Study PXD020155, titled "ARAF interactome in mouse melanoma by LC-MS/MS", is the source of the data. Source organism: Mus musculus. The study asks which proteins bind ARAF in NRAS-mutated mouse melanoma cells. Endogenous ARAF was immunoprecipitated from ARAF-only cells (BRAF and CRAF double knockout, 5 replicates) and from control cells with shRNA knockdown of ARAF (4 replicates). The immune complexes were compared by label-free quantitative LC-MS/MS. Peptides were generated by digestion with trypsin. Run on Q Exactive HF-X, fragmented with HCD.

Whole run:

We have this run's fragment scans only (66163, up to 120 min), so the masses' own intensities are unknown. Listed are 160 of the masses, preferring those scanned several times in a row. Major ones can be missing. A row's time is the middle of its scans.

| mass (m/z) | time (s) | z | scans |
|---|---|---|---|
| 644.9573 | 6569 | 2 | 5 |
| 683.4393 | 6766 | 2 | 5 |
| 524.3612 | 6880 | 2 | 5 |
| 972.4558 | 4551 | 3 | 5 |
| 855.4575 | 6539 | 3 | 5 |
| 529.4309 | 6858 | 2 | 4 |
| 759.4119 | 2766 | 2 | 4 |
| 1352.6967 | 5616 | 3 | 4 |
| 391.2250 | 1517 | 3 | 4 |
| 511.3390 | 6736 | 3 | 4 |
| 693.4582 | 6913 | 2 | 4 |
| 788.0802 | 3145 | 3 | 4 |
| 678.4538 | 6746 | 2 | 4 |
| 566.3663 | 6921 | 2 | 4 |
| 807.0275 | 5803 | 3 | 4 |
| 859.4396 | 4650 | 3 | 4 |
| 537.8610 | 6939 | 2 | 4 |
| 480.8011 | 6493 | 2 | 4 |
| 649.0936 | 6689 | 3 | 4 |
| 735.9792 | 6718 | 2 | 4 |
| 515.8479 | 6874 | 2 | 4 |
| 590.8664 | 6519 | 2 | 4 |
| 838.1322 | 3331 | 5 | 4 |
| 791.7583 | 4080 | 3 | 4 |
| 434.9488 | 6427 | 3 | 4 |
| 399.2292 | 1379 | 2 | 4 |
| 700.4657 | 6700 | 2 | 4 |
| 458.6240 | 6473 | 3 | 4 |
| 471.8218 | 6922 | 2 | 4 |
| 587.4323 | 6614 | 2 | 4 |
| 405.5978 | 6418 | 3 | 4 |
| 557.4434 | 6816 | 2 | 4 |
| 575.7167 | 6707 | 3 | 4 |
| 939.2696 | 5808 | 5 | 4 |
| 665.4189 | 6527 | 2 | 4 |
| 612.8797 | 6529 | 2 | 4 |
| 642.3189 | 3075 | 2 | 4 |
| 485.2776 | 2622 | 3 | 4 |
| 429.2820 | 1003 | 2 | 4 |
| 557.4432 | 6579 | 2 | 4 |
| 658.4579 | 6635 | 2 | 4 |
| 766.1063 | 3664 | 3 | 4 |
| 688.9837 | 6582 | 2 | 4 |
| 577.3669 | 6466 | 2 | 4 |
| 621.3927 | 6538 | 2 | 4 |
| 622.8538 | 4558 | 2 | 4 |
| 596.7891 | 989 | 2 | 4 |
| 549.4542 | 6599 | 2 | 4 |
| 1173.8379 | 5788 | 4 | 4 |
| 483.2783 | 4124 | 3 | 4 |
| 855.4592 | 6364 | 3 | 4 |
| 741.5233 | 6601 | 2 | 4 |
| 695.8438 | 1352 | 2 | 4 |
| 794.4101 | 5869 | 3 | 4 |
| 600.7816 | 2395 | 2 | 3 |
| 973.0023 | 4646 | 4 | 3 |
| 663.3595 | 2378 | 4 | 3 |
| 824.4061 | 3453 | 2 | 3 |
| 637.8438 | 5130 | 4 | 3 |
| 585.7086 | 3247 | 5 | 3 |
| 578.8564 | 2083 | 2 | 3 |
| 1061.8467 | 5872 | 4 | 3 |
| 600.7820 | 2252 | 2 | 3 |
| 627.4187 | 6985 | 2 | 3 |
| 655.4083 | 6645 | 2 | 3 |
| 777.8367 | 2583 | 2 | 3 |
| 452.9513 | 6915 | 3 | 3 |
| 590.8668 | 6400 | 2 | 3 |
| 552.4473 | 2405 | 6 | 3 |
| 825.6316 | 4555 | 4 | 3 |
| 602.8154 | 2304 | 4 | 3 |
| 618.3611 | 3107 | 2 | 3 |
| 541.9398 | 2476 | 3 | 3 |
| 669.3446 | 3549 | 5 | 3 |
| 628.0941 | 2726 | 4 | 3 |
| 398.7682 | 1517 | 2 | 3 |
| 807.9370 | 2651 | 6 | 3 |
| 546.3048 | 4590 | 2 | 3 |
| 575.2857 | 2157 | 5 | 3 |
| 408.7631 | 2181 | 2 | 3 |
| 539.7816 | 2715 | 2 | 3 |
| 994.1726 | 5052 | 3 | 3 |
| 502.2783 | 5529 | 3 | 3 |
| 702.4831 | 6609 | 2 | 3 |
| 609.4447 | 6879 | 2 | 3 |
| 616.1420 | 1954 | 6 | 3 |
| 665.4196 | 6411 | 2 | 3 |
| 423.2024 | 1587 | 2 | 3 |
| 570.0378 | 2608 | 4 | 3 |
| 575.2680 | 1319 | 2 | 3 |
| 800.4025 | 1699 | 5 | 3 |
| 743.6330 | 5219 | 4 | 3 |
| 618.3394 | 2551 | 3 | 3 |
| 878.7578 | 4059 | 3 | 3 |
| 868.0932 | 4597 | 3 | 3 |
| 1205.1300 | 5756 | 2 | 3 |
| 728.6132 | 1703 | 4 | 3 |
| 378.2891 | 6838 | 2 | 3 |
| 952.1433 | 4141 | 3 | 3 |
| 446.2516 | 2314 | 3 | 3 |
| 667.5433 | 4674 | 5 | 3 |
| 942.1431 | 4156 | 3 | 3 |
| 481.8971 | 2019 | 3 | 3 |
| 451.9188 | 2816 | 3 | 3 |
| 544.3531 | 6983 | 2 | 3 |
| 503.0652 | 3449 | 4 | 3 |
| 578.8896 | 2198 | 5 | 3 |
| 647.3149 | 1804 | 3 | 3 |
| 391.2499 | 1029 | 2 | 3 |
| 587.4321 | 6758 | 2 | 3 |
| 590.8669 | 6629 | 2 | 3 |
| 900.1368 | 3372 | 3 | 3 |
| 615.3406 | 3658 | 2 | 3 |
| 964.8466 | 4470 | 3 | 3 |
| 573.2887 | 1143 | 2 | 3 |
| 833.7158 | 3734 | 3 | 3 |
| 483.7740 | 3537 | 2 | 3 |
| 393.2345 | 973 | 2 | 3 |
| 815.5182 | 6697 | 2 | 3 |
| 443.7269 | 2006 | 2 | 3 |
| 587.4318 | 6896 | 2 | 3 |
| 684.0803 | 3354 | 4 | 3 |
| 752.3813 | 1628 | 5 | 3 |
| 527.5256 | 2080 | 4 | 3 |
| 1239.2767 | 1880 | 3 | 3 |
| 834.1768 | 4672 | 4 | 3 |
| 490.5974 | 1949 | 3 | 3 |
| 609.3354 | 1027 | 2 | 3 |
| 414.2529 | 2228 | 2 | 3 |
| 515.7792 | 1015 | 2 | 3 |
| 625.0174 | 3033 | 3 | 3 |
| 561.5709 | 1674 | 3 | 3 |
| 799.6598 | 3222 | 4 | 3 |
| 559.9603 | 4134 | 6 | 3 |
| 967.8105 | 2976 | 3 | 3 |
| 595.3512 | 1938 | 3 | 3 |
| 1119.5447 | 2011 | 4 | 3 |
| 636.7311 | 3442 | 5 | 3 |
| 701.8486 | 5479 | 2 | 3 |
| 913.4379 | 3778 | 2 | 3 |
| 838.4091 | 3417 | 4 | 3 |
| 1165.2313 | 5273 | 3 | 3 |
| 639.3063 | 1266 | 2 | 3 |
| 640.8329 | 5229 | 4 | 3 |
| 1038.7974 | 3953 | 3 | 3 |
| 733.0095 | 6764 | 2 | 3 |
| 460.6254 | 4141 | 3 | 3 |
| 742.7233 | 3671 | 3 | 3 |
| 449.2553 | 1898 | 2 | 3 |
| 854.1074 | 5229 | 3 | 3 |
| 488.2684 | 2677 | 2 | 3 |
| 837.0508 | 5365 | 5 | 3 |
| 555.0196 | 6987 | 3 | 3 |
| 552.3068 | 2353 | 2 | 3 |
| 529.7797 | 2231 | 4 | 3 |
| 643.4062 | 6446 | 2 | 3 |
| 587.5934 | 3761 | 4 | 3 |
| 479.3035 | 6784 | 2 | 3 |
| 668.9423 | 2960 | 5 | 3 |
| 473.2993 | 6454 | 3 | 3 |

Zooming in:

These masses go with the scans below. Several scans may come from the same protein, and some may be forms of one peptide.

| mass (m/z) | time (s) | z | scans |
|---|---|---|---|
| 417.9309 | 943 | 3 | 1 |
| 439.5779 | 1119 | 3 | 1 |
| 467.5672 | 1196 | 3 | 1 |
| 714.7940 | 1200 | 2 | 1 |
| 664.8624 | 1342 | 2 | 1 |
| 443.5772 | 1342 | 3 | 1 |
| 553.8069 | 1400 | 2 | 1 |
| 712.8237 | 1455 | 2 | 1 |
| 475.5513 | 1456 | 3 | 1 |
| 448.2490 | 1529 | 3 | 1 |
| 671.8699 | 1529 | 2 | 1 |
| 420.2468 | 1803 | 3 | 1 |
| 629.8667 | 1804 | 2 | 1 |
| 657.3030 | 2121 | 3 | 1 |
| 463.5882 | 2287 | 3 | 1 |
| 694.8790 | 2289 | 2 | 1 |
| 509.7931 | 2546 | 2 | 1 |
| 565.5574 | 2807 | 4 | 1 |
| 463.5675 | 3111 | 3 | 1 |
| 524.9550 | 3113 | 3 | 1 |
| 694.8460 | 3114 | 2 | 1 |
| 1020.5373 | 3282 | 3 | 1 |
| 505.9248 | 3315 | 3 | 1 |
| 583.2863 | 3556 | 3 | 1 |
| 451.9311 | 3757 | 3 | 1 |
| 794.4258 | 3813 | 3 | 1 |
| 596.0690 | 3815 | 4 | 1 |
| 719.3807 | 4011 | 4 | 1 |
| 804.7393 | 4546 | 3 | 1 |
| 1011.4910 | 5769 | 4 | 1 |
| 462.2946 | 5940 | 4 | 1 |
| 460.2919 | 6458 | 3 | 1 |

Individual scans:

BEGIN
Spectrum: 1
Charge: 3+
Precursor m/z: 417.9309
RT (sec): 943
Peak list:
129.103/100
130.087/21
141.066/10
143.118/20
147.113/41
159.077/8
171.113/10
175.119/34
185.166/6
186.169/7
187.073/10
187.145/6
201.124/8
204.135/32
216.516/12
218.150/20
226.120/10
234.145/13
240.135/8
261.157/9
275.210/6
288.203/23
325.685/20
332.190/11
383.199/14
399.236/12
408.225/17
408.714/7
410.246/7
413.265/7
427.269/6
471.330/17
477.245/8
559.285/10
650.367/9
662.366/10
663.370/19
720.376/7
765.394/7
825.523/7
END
Assignments: y1 at 147.113 | y2 at 275.210 | y4 at 471.330 | y7 at 825.523 | y7++ at 413.265 | b4 at 427.269 | y1-H2O at 129.103 | y1-NH3 at 130.087 | b2-NH3 at 240.135 | b4-NH3 at 410.246
Possible peptides: {"KQAVPEKPVKK": 0.90}
Protein: Activated RNA polymerase II transcriptional coactivator p15 (Sub1, P11031)

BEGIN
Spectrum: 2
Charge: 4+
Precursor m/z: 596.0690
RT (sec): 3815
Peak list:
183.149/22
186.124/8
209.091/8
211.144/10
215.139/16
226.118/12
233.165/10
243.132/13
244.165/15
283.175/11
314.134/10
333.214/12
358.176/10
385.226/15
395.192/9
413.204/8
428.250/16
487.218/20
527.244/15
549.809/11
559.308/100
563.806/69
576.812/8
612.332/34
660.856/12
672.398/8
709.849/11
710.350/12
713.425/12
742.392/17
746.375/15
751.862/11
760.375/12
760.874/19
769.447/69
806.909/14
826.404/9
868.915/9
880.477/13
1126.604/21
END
Assignments: y3 at 333.214 | y5 at 559.308 | y6 at 672.398 | y7 at 769.447 | y7++ at 385.226 | b10 at 1126.604 | b10++ at 563.806 | b11++ at 612.332 | b12++ at 660.856 | b13++ at 742.392 | b14++ at 806.909 | y8-H2O at 880.477 | a2 at 233.165 | internal PL-CO at 183.149 | internal KG at 186.124 | internal PL at 211.144 | internal LE-CO at 215.139 | internal LE at 243.132 | internal KGP at 283.175 | internal PES at 314.134 | internal PPY at 358.176 | internal PESV at 413.204 | internal PPYE at 487.218
Possible peptides: {"FLEHKGPVFAPPYEPLPESVK": 0.90}
Protein: DNA topoisomerase 1 (Top1, Q04750)

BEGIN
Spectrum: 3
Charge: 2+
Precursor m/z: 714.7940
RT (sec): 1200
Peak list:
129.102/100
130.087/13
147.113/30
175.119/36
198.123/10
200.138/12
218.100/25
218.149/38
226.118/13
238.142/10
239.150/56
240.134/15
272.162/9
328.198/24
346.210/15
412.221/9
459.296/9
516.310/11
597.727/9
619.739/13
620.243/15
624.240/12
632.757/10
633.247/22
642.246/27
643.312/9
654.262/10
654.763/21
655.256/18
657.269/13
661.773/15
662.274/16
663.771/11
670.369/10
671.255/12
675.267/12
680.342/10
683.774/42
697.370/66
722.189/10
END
Assignments: no assignments
Possible peptides: unassigned

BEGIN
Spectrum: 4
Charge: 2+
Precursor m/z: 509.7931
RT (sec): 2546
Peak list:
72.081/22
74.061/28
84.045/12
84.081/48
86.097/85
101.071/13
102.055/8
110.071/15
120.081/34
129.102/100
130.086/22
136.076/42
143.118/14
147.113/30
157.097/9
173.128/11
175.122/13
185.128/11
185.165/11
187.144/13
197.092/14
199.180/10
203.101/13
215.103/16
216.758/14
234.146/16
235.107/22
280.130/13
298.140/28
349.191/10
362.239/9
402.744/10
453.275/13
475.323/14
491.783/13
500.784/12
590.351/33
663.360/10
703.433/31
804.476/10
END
Assignments: y1 at 147.113 | y2 at 234.146 | y3 at 362.239 | y4 at 475.323 | y5 at 590.351 | y6 at 703.433 | y7 at 804.476 | y7++ at 402.744 | b2 at 215.103 | y1-H2O at 129.102 | y1-NH3 at 130.086 | b2-H2O at 197.092 | b3-H2O at 298.140 | precursor-H2O++ at 500.784 | internal TT at 203.101 | imm(T) at 74.061 | imm(K-NH3) at 84.081 | imm(L/I) at 86.097
Possible peptides: {"[Acetyl]-ATTLDLKSK": 0.99}
Protein: Coiled-coil domain-containing protein 9 (Ccdc9, Q8VC31)

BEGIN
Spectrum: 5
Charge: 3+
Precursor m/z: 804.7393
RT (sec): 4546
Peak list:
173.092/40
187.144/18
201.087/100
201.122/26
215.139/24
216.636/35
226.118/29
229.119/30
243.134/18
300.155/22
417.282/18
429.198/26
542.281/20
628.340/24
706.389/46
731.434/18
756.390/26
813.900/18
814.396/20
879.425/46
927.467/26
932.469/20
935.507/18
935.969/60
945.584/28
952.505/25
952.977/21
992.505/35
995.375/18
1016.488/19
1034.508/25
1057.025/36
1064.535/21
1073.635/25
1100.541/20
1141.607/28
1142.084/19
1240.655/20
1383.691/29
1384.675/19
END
Assignments: y4 at 417.282 | y12 at 1383.691 | y13++ at 756.390 | y14++ at 813.900 | y15++ at 879.425 | y16++ at 935.969 | y17++ at 992.505 | y18++ at 1057.025 | b2 at 201.087 | b3 at 300.155 | b4 at 429.198 | b5 at 542.281 | y2-NH3 at 201.122 | a2 at 173.092 | internal EL-CO at 215.139 | internal EV at 229.119 | internal EL at 243.134 | y14++ 13C at 814.396
Possible peptides: {"AEVELIMDKGDEFEFLEKAAK": 0.99}
Protein: E3 ubiquitin/ISG15 ligase TRIM25 (Trim25, Q61510)

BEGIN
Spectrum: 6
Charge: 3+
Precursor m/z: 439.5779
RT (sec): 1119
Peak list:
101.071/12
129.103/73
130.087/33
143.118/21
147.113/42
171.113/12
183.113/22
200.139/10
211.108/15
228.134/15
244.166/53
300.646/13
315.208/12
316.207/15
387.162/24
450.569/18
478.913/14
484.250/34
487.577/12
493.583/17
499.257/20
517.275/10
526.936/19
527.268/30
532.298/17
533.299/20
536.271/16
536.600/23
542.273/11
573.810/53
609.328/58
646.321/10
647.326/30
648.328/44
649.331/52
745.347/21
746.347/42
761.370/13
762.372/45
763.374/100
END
Assignments: y1 at 147.113 | y10++ at 573.810 | y11++ at 609.328 | b2 at 171.113 | y1-H2O at 129.103 | y1-NH3 at 130.087 | y2-H2O at 200.139 | a2 at 143.118
Possible peptides: {"VALSREDKEAAK": 0.90}
Protein: Multiple myeloma tumor-associated protein 2 homolog (Mmtag2, Q99LX5)

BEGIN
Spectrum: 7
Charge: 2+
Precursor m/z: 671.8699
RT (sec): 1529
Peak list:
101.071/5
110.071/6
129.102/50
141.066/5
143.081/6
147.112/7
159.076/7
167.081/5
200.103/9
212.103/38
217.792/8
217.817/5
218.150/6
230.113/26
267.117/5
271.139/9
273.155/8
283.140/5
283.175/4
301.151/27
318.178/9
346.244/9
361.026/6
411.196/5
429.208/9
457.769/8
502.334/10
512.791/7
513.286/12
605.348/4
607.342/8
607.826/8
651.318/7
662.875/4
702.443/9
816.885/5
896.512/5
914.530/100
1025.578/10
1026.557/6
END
Assignments: y1 at 147.112 | y2 at 218.150 | y3 at 346.244 | y5 at 502.334 | y9 at 914.530 | y9++ at 457.769 | b2 at 159.076 | b3 at 230.113 | b4 at 301.151 | b5 at 429.208 | y1-H2O at 129.102 | y9-H2O at 896.512 | y10-H2O++ at 512.791 | y10-NH3++ at 513.286 | b2-H2O at 141.066 | b3-H2O at 212.103 | b4-H2O at 283.140 | b5-H2O at 411.196 | a4 at 273.155 | internal AA at 143.081 | internal AQ at 200.103 | internal AAQ at 271.139 | imm(Q) at 101.071
Possible peptides: {"ASAAQPDSIGVKAK": 0.99}
Protein: a variant or close relative of E3 ubiquitin/ISG15 ligase TRIM25 (Trim25, Q61510)

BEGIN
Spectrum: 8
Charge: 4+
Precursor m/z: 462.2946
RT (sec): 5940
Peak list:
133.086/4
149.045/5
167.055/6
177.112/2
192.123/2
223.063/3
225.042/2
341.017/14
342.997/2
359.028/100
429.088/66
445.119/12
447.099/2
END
Assignments: no assignments
Possible peptides: unknown

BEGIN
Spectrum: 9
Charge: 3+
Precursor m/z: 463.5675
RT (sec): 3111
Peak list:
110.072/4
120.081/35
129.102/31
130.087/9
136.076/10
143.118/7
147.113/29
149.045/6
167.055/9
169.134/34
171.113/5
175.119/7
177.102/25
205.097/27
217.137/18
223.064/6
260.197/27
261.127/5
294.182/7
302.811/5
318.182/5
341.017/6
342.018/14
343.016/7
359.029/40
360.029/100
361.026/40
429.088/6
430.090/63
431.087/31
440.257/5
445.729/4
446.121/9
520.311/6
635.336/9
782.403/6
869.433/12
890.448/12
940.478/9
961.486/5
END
Assignments: y1 at 147.113 | y5 at 520.311 | y6 at 635.336 | y7 at 782.403 | y8 at 869.433 | y9 at 940.478 | y1-H2O at 129.102 | y1-NH3 at 130.087 | a2 at 217.137 | imm(F) at 120.081
Possible peptides: {"LMGFASFDSTKGK": 0.99}
Protein: U4/U6.U5 small nuclear ribonucleoprotein 27 kDa protein (Snrnp27, Q8K194)

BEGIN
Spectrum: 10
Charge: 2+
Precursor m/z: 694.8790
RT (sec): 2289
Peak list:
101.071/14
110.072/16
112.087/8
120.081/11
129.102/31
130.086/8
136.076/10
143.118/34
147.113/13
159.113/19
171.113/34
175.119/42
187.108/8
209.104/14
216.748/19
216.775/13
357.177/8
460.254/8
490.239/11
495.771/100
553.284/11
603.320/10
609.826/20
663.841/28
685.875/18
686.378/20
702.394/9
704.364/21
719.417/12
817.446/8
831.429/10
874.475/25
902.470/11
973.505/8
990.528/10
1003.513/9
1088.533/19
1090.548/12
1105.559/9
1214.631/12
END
Assignments: y1 at 175.119 | y6 at 719.417 | y8++ at 460.254 | y9 at 990.528 | y9++ at 495.771 | y10 at 1105.559 | y10++ at 553.284 | y11++ at 609.826 | b2 at 171.113 | b12 at 1214.631 | y6-NH3 at 702.394 | y7-NH3 at 831.429 | y8-NH3 at 902.470 | y9-NH3 at 973.505 | y10-NH3 at 1088.533 | a2 at 143.118 | precursor-H2O++ at 685.875 | imm(R-NH3) at 112.087 | precursor-H2O++ 13C at 686.378
Possible peptides: {"AVIDAAETSSLRR": 0.99}
Protein: a variant or close relative of E3 ubiquitin/ISG15 ligase TRIM25 (Trim25, Q61510)

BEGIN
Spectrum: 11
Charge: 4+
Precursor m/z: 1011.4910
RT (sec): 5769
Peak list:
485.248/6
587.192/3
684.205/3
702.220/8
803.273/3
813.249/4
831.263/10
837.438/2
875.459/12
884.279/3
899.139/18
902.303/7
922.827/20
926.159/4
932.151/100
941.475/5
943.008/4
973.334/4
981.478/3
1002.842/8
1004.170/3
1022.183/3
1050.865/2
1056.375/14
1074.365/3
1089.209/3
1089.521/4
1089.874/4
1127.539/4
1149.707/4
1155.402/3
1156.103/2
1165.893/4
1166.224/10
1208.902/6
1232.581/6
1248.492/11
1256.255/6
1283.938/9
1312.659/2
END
Assignments: no assignments
Possible peptides: unassigned

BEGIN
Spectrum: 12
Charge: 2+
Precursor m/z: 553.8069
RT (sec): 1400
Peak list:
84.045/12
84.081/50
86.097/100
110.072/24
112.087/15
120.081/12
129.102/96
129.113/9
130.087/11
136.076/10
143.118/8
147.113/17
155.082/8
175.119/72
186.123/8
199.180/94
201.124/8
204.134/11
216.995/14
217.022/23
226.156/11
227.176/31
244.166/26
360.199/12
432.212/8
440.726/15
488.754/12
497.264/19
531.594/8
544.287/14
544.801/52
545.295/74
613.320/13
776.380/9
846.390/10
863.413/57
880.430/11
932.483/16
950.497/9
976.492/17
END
Assignments: y1 at 175.119 | y3 at 360.199 | y7 at 880.430 | y7++ at 440.726 | y8++ at 497.264 | b2 at 227.176 | b8 at 932.483 | y5-NH3 at 613.320 | y6-NH3 at 776.380 | y7-NH3 at 863.413 | y7-NH3++ at 432.212 | y8-NH3 at 976.492 | y8-NH3++ at 488.754 | a2 at 199.180 | precursor-H2O++ at 544.801 | precursor-NH3++ at 545.295 | internal LS at 201.124 | imm(L/I) at 86.097 | imm(R-NH3) at 112.087 | imm(R) at 129.113 | imm(Y) at 136.076
Possible peptides: {"ILSYNRANR": 0.95}
Protein: DNA topoisomerase 1 (Top1, Q04750)

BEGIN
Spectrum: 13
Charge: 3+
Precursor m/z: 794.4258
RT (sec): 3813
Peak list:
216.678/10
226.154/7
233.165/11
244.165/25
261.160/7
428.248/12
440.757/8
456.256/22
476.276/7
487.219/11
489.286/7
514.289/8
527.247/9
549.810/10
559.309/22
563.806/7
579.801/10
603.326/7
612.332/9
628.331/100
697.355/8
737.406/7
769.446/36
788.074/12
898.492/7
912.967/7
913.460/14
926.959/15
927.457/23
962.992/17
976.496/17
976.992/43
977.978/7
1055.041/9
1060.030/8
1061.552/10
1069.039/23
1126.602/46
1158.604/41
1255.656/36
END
Same neutral mass as scan 2, in a different charge state and at about the same time. The peaks in common include scan 2's b10, b10++, b11++, y5 and y7.
Assignments: y5 at 559.309 | y7 at 769.446 | y8 at 898.492 | y9 at 1061.552 | y10 at 1158.604 | y10++ at 579.801 | y11 at 1255.656 | y11++ at 628.331 | b2 at 261.160 | b10 at 1126.602 | b10++ at 563.806 | b11++ at 612.332 | b11-H2O++ at 603.326 | b19-NH3++ at 1060.030 | a2 at 233.165 | internal PPYE at 487.219 | internal PPYEPL at 697.355
Possible peptides: {"FLEHKGPVFAPPYEPLPESVK": 0.90}
Protein: DNA topoisomerase 1 (Top1, Q04750)

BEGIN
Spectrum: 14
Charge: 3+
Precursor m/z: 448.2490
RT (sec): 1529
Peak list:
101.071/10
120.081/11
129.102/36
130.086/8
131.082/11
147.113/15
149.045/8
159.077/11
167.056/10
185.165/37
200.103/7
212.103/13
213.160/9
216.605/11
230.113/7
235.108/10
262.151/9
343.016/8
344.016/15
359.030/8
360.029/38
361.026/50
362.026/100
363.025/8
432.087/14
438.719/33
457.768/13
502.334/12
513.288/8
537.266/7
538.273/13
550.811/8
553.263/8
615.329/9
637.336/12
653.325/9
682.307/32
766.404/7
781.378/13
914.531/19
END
Same neutral mass as scan 7, in a different charge state and at about the same time. Recurring here: scan 7's b2, b3, y1, y5, y9 and y9++.
Assignments: y1 at 147.113 | y5 at 502.334 | y9 at 914.531 | y9++ at 457.768 | b2 at 159.077 | b3 at 230.113 | y1-H2O at 129.102 | y1-NH3 at 130.086 | y10-NH3++ at 513.288 | b3-H2O at 212.103 | a2 at 131.082 | imm(Q) at 101.071
Possible peptides: {"ASAAQPDSIGVKAK": 0.90}
Protein: a variant or close relative of E3 ubiquitin/ISG15 ligase TRIM25 (Trim25, Q61510)

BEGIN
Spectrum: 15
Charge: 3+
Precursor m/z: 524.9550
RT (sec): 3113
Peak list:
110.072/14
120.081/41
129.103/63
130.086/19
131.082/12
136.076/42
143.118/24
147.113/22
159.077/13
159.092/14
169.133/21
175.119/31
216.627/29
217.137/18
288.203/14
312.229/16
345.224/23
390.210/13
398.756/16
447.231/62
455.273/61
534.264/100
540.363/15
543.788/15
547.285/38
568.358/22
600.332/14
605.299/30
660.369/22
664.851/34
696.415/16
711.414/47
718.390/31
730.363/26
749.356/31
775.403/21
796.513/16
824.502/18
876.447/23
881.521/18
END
Assignments: y1 at 175.119 | y4 at 390.210 | y5 at 447.231 | y6 at 534.264 | y7 at 605.299 | y9 at 749.356 | b7 at 711.414 | b8 at 824.502 | b9 at 881.521 | a2 at 129.103
Possible peptides: {"GVDRLLGLGSASGSAGR": 0.99}
Protein: Multiple myeloma tumor-associated protein 2 homolog (Mmtag2, Q99LX5)

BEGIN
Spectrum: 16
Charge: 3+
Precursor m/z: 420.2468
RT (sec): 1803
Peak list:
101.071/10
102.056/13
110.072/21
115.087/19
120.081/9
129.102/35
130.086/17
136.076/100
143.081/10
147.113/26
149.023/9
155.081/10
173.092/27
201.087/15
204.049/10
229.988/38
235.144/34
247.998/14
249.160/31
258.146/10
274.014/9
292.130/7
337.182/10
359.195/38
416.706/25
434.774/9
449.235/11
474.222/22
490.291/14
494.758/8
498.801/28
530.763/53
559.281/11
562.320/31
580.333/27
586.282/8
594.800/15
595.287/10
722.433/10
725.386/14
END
Assignments: y1 at 147.113 | y7++ at 434.774 | y8++ at 498.801 | y9++ at 580.333 | y1-H2O at 129.102 | y1-NH3 at 130.086 | y2-NH3 at 258.146 | y8-NH3++ at 490.291 | a2 at 235.144 | imm(Q) at 101.071 | imm(Y) at 136.076
Possible peptides: {"VYQVRPQLQK": 0.90}
Protein: E3 ubiquitin/ISG15 ligase TRIM25 (Trim25, Q61510)

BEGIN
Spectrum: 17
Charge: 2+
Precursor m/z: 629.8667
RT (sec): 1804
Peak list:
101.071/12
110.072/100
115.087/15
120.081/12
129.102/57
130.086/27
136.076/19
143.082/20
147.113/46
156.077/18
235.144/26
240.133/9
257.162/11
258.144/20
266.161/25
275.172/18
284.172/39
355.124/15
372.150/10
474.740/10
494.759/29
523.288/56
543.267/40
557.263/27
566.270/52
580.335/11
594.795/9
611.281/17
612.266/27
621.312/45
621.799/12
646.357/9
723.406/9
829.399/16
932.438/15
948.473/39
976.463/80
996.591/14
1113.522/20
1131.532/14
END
Assignments: y1 at 147.113 | y2 at 275.172 | y8 at 996.591 | y9++ at 580.335 | b5 at 646.357 | y1-H2O at 129.102 | y1-NH3 at 130.086 | y2-H2O at 257.162 | y2-NH3 at 258.144 | a2 at 235.144 | imm(Q) at 101.071 | imm(Y) at 136.076
Possible peptides: {"VYQVRPQLQK": 0.98}
Protein: E3 ubiquitin/ISG15 ligase TRIM25 (Trim25, Q61510)

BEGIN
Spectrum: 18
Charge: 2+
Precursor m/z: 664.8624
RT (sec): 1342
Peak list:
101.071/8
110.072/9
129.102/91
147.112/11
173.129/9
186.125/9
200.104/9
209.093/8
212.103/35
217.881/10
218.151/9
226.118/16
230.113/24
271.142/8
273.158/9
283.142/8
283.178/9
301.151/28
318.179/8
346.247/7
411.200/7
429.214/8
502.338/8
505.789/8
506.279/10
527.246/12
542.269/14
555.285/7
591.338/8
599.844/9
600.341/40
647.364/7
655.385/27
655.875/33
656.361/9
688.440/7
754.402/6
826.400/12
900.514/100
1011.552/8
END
Assignments: y1 at 147.112 | y2 at 218.151 | y3 at 346.247 | y5 at 502.338 | y7 at 688.440 | y9 at 900.514 | b3 at 230.113 | b4 at 301.151 | b5 at 429.214 | y1-H2O at 129.102 | y10-NH3 at 1011.552 | y10-H2O++ at 505.789 | y10-NH3++ at 506.279 | b3-H2O at 212.103 | b4-H2O at 283.142 | b5-H2O at 411.200 | a4 at 273.158 | precursor-NH3++ at 656.361 | internal AQ at 200.104 | internal QP at 226.118 | internal AAQ at 271.142 | imm(Q) at 101.071
Possible peptides: {"ASAAQPDSVGVKAK": 0.99}
Protein: E3 ubiquitin/ISG15 ligase TRIM25 (Trim25, Q61510)

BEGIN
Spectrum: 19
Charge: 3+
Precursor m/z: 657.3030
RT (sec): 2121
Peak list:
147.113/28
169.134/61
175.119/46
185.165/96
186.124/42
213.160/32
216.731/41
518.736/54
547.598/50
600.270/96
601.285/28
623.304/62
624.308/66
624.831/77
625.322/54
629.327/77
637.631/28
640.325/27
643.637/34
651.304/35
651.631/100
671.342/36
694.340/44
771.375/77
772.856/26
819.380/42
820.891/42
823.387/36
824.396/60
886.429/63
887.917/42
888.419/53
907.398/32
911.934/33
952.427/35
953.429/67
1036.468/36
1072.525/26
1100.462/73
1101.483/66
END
Assignments: y1 at 175.119 | y10++ at 600.270 | y18++ at 907.398 | b9 at 771.375 | y7-NH3 at 819.380 | precursor-H2O+++ at 651.304 | precursor-NH3+++ at 651.631
Possible peptides: {"RAGLGSGGDMTMSMTGRER": 0.60}
Protein: Coiled-coil domain-containing protein 9 (Ccdc9, Q8VC31), if the peptide is right

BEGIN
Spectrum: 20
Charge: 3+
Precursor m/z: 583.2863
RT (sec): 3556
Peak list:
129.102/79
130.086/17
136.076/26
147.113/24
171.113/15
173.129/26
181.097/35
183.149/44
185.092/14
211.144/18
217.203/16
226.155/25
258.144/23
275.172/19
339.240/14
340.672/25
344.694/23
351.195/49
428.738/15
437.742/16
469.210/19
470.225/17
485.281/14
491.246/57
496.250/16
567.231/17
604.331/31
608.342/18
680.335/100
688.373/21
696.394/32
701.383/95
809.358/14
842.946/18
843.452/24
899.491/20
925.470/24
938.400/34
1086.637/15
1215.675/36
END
Assignments: y4 at 496.250 | y6 at 680.335 | y6++ at 340.672 | b5-NH3 at 567.231 | b7-NH3 at 809.358 | b8-NH3 at 938.400 | b8-H2O++ at 469.210
Possible peptides: {"QGFNHLEELPSFSSR": 0.60}
Protein: [F-actin]-monooxygenase MICAL2 (Mical2, Q8BML1), if the peptide is right
Probably mixed in: KPLPDHVSIVEPKDEILPTTPISEQK, charge 5, m/z 582.92; its peaks: y1 at 147.113 | b2 at 226.155 | y2 at 275.172 | b3 at 339.240 | y4 at 491.246 | y5 at 604.331 | b6 at 688.373 | y6 at 701.383 | b10 at 1086.637 | b11 at 1215.675

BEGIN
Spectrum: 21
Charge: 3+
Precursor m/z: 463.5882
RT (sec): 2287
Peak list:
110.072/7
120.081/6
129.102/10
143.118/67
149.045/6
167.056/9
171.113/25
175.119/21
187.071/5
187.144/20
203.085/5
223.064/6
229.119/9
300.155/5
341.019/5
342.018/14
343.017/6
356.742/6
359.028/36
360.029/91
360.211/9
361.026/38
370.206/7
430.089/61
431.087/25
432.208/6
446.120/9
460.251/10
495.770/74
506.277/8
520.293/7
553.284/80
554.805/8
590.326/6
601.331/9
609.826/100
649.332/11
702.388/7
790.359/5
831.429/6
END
Same neutral mass as scan 10, in a different charge state and at about the same time. Shared peaks include scan 10's b2, y1, y8++, y9++, y10++ and y11++.
Assignments: y1 at 175.119 | y6++ at 360.211 | y8++ at 460.251 | y9++ at 495.770 | y10++ at 553.284 | y11++ at 609.826 | b2 at 171.113 | y6-NH3 at 702.388 | y7-NH3 at 831.429 | a2 at 143.118 | internal DA at 187.071 | internal ID at 229.119 | internal IDA at 300.155
Possible peptides: {"AVIDAAETSSLRR": 0.99}
Protein: a variant or close relative of E3 ubiquitin/ISG15 ligase TRIM25 (Trim25, Q61510)

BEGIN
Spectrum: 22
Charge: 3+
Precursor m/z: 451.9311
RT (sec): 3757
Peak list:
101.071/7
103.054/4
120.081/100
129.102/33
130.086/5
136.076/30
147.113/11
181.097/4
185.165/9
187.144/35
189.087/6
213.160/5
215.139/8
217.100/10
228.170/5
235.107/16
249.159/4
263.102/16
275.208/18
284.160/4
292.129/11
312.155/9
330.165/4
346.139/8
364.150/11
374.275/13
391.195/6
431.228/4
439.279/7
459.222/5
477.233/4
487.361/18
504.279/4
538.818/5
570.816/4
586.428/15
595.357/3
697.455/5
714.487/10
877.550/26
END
Assignments: y1 at 147.113 | y2 at 275.208 | y3 at 374.275 | y4 at 487.361 | y5 at 586.428 | y6 at 714.487 | y7 at 877.550 | y7++ at 439.279 | b2 at 263.102 | b3 at 364.150 | b4 at 477.233 | y1-H2O at 129.102 | y1-NH3 at 130.086 | y6-NH3 at 697.455 | b3-H2O at 346.139 | b4-H2O at 459.222 | a2 at 235.107 | internal VL-CO at 185.165 | internal TI-CO at 187.144 | internal VL at 213.160 | internal TI at 215.139 | internal VK at 228.170 | internal YQ at 292.129 | internal DTI-H2O at 312.155 | internal DTI at 330.165 | internal YQV at 391.195 | internal IYQV at 504.279 | imm(Q) at 101.071 | imm(F) at 120.081 | imm(Y) at 136.076
Possible peptides: {"FDTIYQVLVKK": 0.99}
Protein: E3 ubiquitin/ISG15 ligase TRIM25 (Trim25, Q61510)

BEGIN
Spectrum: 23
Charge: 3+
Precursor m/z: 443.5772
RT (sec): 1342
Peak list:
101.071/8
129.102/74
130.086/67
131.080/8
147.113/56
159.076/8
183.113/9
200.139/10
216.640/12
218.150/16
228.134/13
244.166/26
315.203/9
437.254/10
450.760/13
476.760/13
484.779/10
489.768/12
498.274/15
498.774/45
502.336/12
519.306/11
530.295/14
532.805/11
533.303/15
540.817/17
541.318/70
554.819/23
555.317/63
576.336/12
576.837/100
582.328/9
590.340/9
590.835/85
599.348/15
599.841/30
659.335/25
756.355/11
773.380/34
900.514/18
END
Same neutral mass as scan 18, at another charge and at about the same time. Recurring here: that scan's y1, y2, y5 and y9.
Assignments: y1 at 147.113 | y2 at 218.150 | y5 at 502.336 | y9 at 900.514 | y9++ at 450.760 | b2 at 159.076 | y1-H2O at 129.102 | y1-NH3 at 130.086 | y2-H2O at 200.139 | a2 at 131.080 | imm(Q) at 101.071
Possible peptides: {"ASAAQPDSVGVKAK": 0.90}
Protein: E3 ubiquitin/ISG15 ligase TRIM25 (Trim25, Q61510)
Probably mixed in: LNESQAPK, charge 2, m/z 443.73; its peaks: b2 at 228.134 | y2 at 244.166 | y3 at 315.203 | y5 at 530.295 | y6 at 659.335 | y7 at 773.380

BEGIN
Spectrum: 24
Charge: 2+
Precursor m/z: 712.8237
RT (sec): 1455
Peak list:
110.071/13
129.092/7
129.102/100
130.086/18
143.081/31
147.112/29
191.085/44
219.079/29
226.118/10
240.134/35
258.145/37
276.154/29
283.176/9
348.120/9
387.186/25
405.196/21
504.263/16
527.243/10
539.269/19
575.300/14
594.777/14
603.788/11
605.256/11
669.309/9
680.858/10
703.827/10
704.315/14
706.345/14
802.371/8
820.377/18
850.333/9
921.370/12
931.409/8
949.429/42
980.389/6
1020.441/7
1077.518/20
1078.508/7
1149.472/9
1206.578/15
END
Assignments: y1 at 147.112 | y2 at 276.154 | y3 at 405.196 | y4 at 504.263 | y5 at 575.300 | y6 at 706.345 | y7 at 820.377 | y8 at 949.429 | y9 at 1077.518 | y9++ at 539.269 | y10 at 1206.578 | y10++ at 603.788 | y11++ at 669.309 | b2 at 219.079 | b3 at 348.120 | b5 at 605.256 | b7 at 850.333 | b8 at 921.370 | b9 at 1020.441 | b10 at 1149.472 | y1-H2O at 129.102 | y1-NH3 at 130.086 | y2-H2O at 258.145 | y3-H2O at 387.186 | y7-H2O at 802.371 | y8-H2O at 931.409 | y10-H2O++ at 594.777 | a2 at 191.085 | precursor-H2O++ at 703.827 | precursor-NH3++ at 704.315
Possible peptides: {"SMEKENMAVEEK": 0.99}
Protein: Coiled-coil domain-containing protein 9 (Ccdc9, Q8VC31)

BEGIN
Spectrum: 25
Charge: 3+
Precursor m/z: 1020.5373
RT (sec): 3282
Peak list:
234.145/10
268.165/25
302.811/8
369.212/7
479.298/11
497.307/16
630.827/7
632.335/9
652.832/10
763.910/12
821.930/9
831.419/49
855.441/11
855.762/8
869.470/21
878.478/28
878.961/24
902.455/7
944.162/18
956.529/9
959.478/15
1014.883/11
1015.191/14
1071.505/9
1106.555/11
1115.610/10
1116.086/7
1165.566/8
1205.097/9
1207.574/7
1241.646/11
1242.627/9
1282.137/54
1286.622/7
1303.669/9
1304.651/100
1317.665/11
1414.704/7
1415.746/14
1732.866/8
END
Assignments: y2 at 234.145 | y8 at 831.419 | y9 at 902.455 | y10 at 959.478 | y11 at 1106.555 | y12 at 1207.574 | y13 at 1304.651 | y13++ at 652.832 | y17++ at 878.961 | y23++ at 1205.097 | y25++ at 1282.137 | y26++ at 1317.665 | y28++ at 1415.746 | b5 at 497.307 | b13 at 1303.669 | b16++ at 821.930 | b17++ at 878.478 | y13-H2O at 1286.622 | b5-H2O at 479.298 | b17-H2O++ at 869.470 | internal PVA at 268.165 | internal TPVA at 369.212
Possible peptides: {"KTPVAPGPPSHFSPNKLPTFGAPGQSLDSK": 0.90}
Protein: E3 ubiquitin/ISG15 ligase TRIM25 (Trim25, Q61510)

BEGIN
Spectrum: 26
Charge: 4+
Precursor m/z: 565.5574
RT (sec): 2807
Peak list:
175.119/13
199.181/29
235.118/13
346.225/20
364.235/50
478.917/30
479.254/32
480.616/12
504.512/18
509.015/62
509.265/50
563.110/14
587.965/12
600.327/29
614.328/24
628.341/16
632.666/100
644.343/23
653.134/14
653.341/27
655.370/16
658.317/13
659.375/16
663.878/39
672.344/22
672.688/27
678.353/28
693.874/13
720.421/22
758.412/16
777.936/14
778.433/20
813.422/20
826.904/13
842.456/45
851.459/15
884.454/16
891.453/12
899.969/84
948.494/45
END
Assignments: y11++ at 663.878 | y12++ at 720.421 | y12+++ at 480.616 | y13++ at 777.936 | y14++ at 842.456 | y15++ at 899.969 | y16++ at 948.494 | y16+++ at 632.666 | y17+++ at 678.353 | y17++++ at 509.015 | b3 at 364.235 | b17+++ at 672.688 | y11-NH3++ at 655.370 | y15-NH3++ at 891.453 | b3-H2O at 346.225 | a2 at 199.181 | internal HP at 235.118 | y17++++ 13C at 509.265 | y13++ 13C at 778.433
Possible peptides: {"LIHPDEDISLEERRAQLPK": 0.90}
Protein: BUB3-interacting and GLEBS motif-containing protein ZNF207 (Znf207, Q9JMD0)

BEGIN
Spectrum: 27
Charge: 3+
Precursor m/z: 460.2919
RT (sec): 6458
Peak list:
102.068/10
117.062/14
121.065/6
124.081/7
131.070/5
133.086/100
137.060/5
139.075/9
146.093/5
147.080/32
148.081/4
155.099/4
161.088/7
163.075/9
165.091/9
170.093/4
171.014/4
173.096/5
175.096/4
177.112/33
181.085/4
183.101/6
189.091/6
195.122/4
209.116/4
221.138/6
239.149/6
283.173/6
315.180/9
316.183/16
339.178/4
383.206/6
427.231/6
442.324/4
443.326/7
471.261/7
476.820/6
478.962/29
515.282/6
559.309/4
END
Assignments: no assignments
Possible peptides: unidentified

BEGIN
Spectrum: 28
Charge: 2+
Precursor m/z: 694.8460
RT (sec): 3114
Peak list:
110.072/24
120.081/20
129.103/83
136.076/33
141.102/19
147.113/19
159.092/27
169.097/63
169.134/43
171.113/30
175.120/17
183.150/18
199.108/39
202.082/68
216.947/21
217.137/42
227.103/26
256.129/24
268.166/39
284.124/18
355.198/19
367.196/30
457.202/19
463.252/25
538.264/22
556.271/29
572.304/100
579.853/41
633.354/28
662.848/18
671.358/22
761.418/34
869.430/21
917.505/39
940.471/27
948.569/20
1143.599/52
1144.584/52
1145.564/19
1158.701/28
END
Same neutral mass as scan 9, at another charge and at about the same time. Recurring here: that scan's y1, y8 and y9.
Assignments: y1 at 147.113 | y8 at 869.430 | y9 at 940.471 | y11 at 1144.584 | y1-H2O at 129.103 | a2 at 217.137 | imm(F) at 120.081
Possible peptides: {"LMGFASFDSTKGK": 0.90}
Protein: U4/U6.U5 small nuclear ribonucleoprotein 27 kDa protein (Snrnp27, Q8K194)

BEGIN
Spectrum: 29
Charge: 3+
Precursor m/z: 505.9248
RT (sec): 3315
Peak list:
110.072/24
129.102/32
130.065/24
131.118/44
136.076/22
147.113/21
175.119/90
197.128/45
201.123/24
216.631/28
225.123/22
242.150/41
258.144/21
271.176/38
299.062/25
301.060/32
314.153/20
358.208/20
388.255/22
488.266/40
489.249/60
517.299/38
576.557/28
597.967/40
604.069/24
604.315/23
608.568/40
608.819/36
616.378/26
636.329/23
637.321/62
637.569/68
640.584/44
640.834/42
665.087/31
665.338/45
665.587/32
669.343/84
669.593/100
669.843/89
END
Assignments: y1 at 147.113 | y3 at 388.255 | y4 at 517.299 | y5 at 616.378 | y1-H2O at 129.102 | y2-NH3 at 258.144 | imm(H) at 110.072 | imm(Y) at 136.076
Possible peptides: {"NGIHYWEVELQK": 0.90}
Protein: E3 ubiquitin/ISG15 ligase TRIM25 (Trim25, Q61510)

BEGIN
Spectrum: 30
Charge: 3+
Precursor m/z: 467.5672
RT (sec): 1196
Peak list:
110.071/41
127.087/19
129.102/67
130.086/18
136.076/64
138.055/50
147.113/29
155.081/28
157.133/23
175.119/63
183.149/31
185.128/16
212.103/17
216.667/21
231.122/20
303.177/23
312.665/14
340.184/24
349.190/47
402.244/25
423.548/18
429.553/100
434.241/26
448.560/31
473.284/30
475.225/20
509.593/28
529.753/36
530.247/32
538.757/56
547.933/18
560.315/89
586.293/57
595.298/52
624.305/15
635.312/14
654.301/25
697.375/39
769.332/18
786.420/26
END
Assignments: y1 at 175.119 | y8++ at 538.757 | y9++ at 595.298 | y10+++ at 429.553 | y11+++ at 448.560 | b3 at 212.103 | y8-H2O++ at 529.753 | y8-NH3++ at 530.247 | y9-H2O++ at 586.293 | y10-NH3++ at 635.312 | internal PLE at 340.184
Possible peptides: {"GGPLEESERDRR": 0.90}
Protein: Coiled-coil domain-containing protein 9 (Ccdc9, Q8VC31)
Probably mixed in: IAM[Oxidation]ENDDGRTEEEKHSAVQR, charge 5, m/z 467.02; its peaks: b2 at 185.128 | y2 at 303.177 | y3 at 402.244 | y4 at 473.284 | y5 at 560.315 | y6 at 697.375

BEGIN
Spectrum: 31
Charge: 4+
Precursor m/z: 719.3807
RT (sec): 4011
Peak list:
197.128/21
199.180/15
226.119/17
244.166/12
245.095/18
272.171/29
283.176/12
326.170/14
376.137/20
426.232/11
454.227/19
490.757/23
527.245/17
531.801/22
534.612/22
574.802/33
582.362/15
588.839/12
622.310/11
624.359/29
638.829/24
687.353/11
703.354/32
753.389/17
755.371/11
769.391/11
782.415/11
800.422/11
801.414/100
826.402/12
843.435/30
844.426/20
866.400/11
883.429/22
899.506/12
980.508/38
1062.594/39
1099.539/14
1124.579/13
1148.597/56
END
Assignments: y5 at 624.359 | y8 at 980.508 | y8++ at 490.757 | y10 at 1148.597 | y10++ at 574.802 | y12++ at 638.829 | y13++ at 703.354 | y15++ at 801.414 | y15+++ at 534.612 | b6 at 582.362 | b9 at 899.506 | b8-H2O at 782.415 | a2 at 199.180 | internal PV at 197.128 | internal PQ at 226.119 | internal PVE at 326.170 | internal PVEGA at 454.227
Possible peptides: {"ILGGQLMSVSSSLPVEGAPAPQMPHSRK": 0.90}
Protein: 3'-5' exoribonuclease 1 (Eri1, Q7TMF2)

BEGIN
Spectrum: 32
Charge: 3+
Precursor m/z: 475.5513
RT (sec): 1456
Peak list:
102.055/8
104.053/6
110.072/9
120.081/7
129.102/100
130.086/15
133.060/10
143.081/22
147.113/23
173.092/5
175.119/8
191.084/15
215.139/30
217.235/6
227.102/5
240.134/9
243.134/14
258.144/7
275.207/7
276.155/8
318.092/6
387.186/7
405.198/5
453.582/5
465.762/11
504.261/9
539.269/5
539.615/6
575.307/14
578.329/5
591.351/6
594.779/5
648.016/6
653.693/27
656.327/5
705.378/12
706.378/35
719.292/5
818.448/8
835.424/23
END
Same neutral mass as scan 24, at another charge and at about the same time. Shared peaks include that scan's y1, y2, y3, y4, y5 and y9++.
Assignments: y1 at 147.113 | y2 at 276.155 | y3 at 405.198 | y4 at 504.261 | y5 at 575.307 | y9++ at 539.269 | b6 at 719.292 | y1-H2O at 129.102 | y1-NH3 at 130.086 | y2-H2O at 258.144 | y3-H2O at 387.186 | y10-H2O++ at 594.779 | a2 at 191.084 | imm(E) at 102.055 | imm(M) at 104.053
Possible peptides: {"SMEKENMAVEEK": 0.99}
Protein: Coiled-coil domain-containing protein 9 (Ccdc9, Q8VC31)

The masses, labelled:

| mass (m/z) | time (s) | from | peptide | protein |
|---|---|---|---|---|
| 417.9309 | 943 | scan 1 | KQAVPEKPVKK | Sub1 |
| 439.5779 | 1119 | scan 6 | VALSREDKEAAK | Mmtag2 |
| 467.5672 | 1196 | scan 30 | GGPLEESERDRR | Ccdc9 |
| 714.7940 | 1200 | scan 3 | unknown | - |
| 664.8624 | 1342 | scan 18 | ASAAQPDSVGVKAK | Trim25 |
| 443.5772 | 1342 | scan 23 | ASAAQPDSVGVKAK | Trim25 |
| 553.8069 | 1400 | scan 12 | ILSYNRANR | Top1 |
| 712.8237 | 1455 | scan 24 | SMEKENMAVEEK | Ccdc9 |
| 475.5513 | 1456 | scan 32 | SMEKENMAVEEK | Ccdc9 |
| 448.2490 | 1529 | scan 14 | ASAAQPDSIGVKAK | a variant or close relative of Trim25 |
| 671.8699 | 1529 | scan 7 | ASAAQPDSIGVKAK | a variant or close relative of Trim25 |
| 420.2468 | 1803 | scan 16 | VYQVRPQLQK | Trim25 |
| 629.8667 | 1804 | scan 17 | VYQVRPQLQK | Trim25 |
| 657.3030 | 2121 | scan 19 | RAGLGSGGDMTMSMTGRER (uncertain) | Ccdc9, if the peptide is right |
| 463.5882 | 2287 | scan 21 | AVIDAAETSSLRR | a variant or close relative of Trim25 |
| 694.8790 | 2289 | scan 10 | AVIDAAETSSLRR | a variant or close relative of Trim25 |
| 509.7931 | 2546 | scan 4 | [Acetyl]-ATTLDLKSK | Ccdc9 |
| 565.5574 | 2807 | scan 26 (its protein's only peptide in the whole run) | LIHPDEDISLEERRAQLPK | Znf207 (rests on one peptide) |
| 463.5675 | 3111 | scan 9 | LMGFASFDSTKGK | Snrnp27 |
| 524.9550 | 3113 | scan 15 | GVDRLLGLGSASGSAGR | Mmtag2 |
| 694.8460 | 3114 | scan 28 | LMGFASFDSTKGK | Snrnp27 |
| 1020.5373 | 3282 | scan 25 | KTPVAPGPPSHFSPNKLPTFGAPGQSLDSK | Trim25 |
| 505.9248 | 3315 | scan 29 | NGIHYWEVELQK | Trim25 |
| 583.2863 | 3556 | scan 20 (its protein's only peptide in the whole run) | QGFNHLEELPSFSSR (uncertain) | Mical2, if the peptide is right (rests on one peptide) |
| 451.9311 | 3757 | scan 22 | FDTIYQVLVKK | Trim25 |
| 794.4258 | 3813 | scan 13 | FLEHKGPVFAPPYEPLPESVK | Top1 |
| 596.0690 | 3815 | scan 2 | FLEHKGPVFAPPYEPLPESVK | Top1 |
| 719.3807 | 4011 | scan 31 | ILGGQLMSVSSSLPVEGAPAPQMPHSRK | Eri1 |
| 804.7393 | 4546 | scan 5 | AEVELIMDKGDEFEFLEKAAK | Trim25 |
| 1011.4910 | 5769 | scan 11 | unknown | - |
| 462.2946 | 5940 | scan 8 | unknown | - |
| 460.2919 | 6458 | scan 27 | unknown | - |

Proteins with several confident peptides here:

- Scans 2, 12 and 13: 2 peptides of DNA topoisomerase 1 (Top1, Q04750). These scans cover residues 221-241 and 618-626 of its 767 residues.
- Scans 4, 24, 30 and 32: 3 peptides of Coiled-coil domain-containing protein 9 (Ccdc9, Q8VC31). These scans cover residues 2-10, 60-71 and 200-211 of its 543 residues. Scan 19 may belong here too.
- Scans 5, 7, 10, 14, 16, 17, 18, 21, 22, 23, 25 and 29: 8 peptides of E3 ubiquitin/ISG15 ligase TRIM25 (Trim25, Q61510) or of its close relatives.
- Scans 6 and 15: 2 peptides of Multiple myeloma tumor-associated protein 2 homolog (Mmtag2, Q99LX5). These scans cover residues 114-142 of its 260 residues.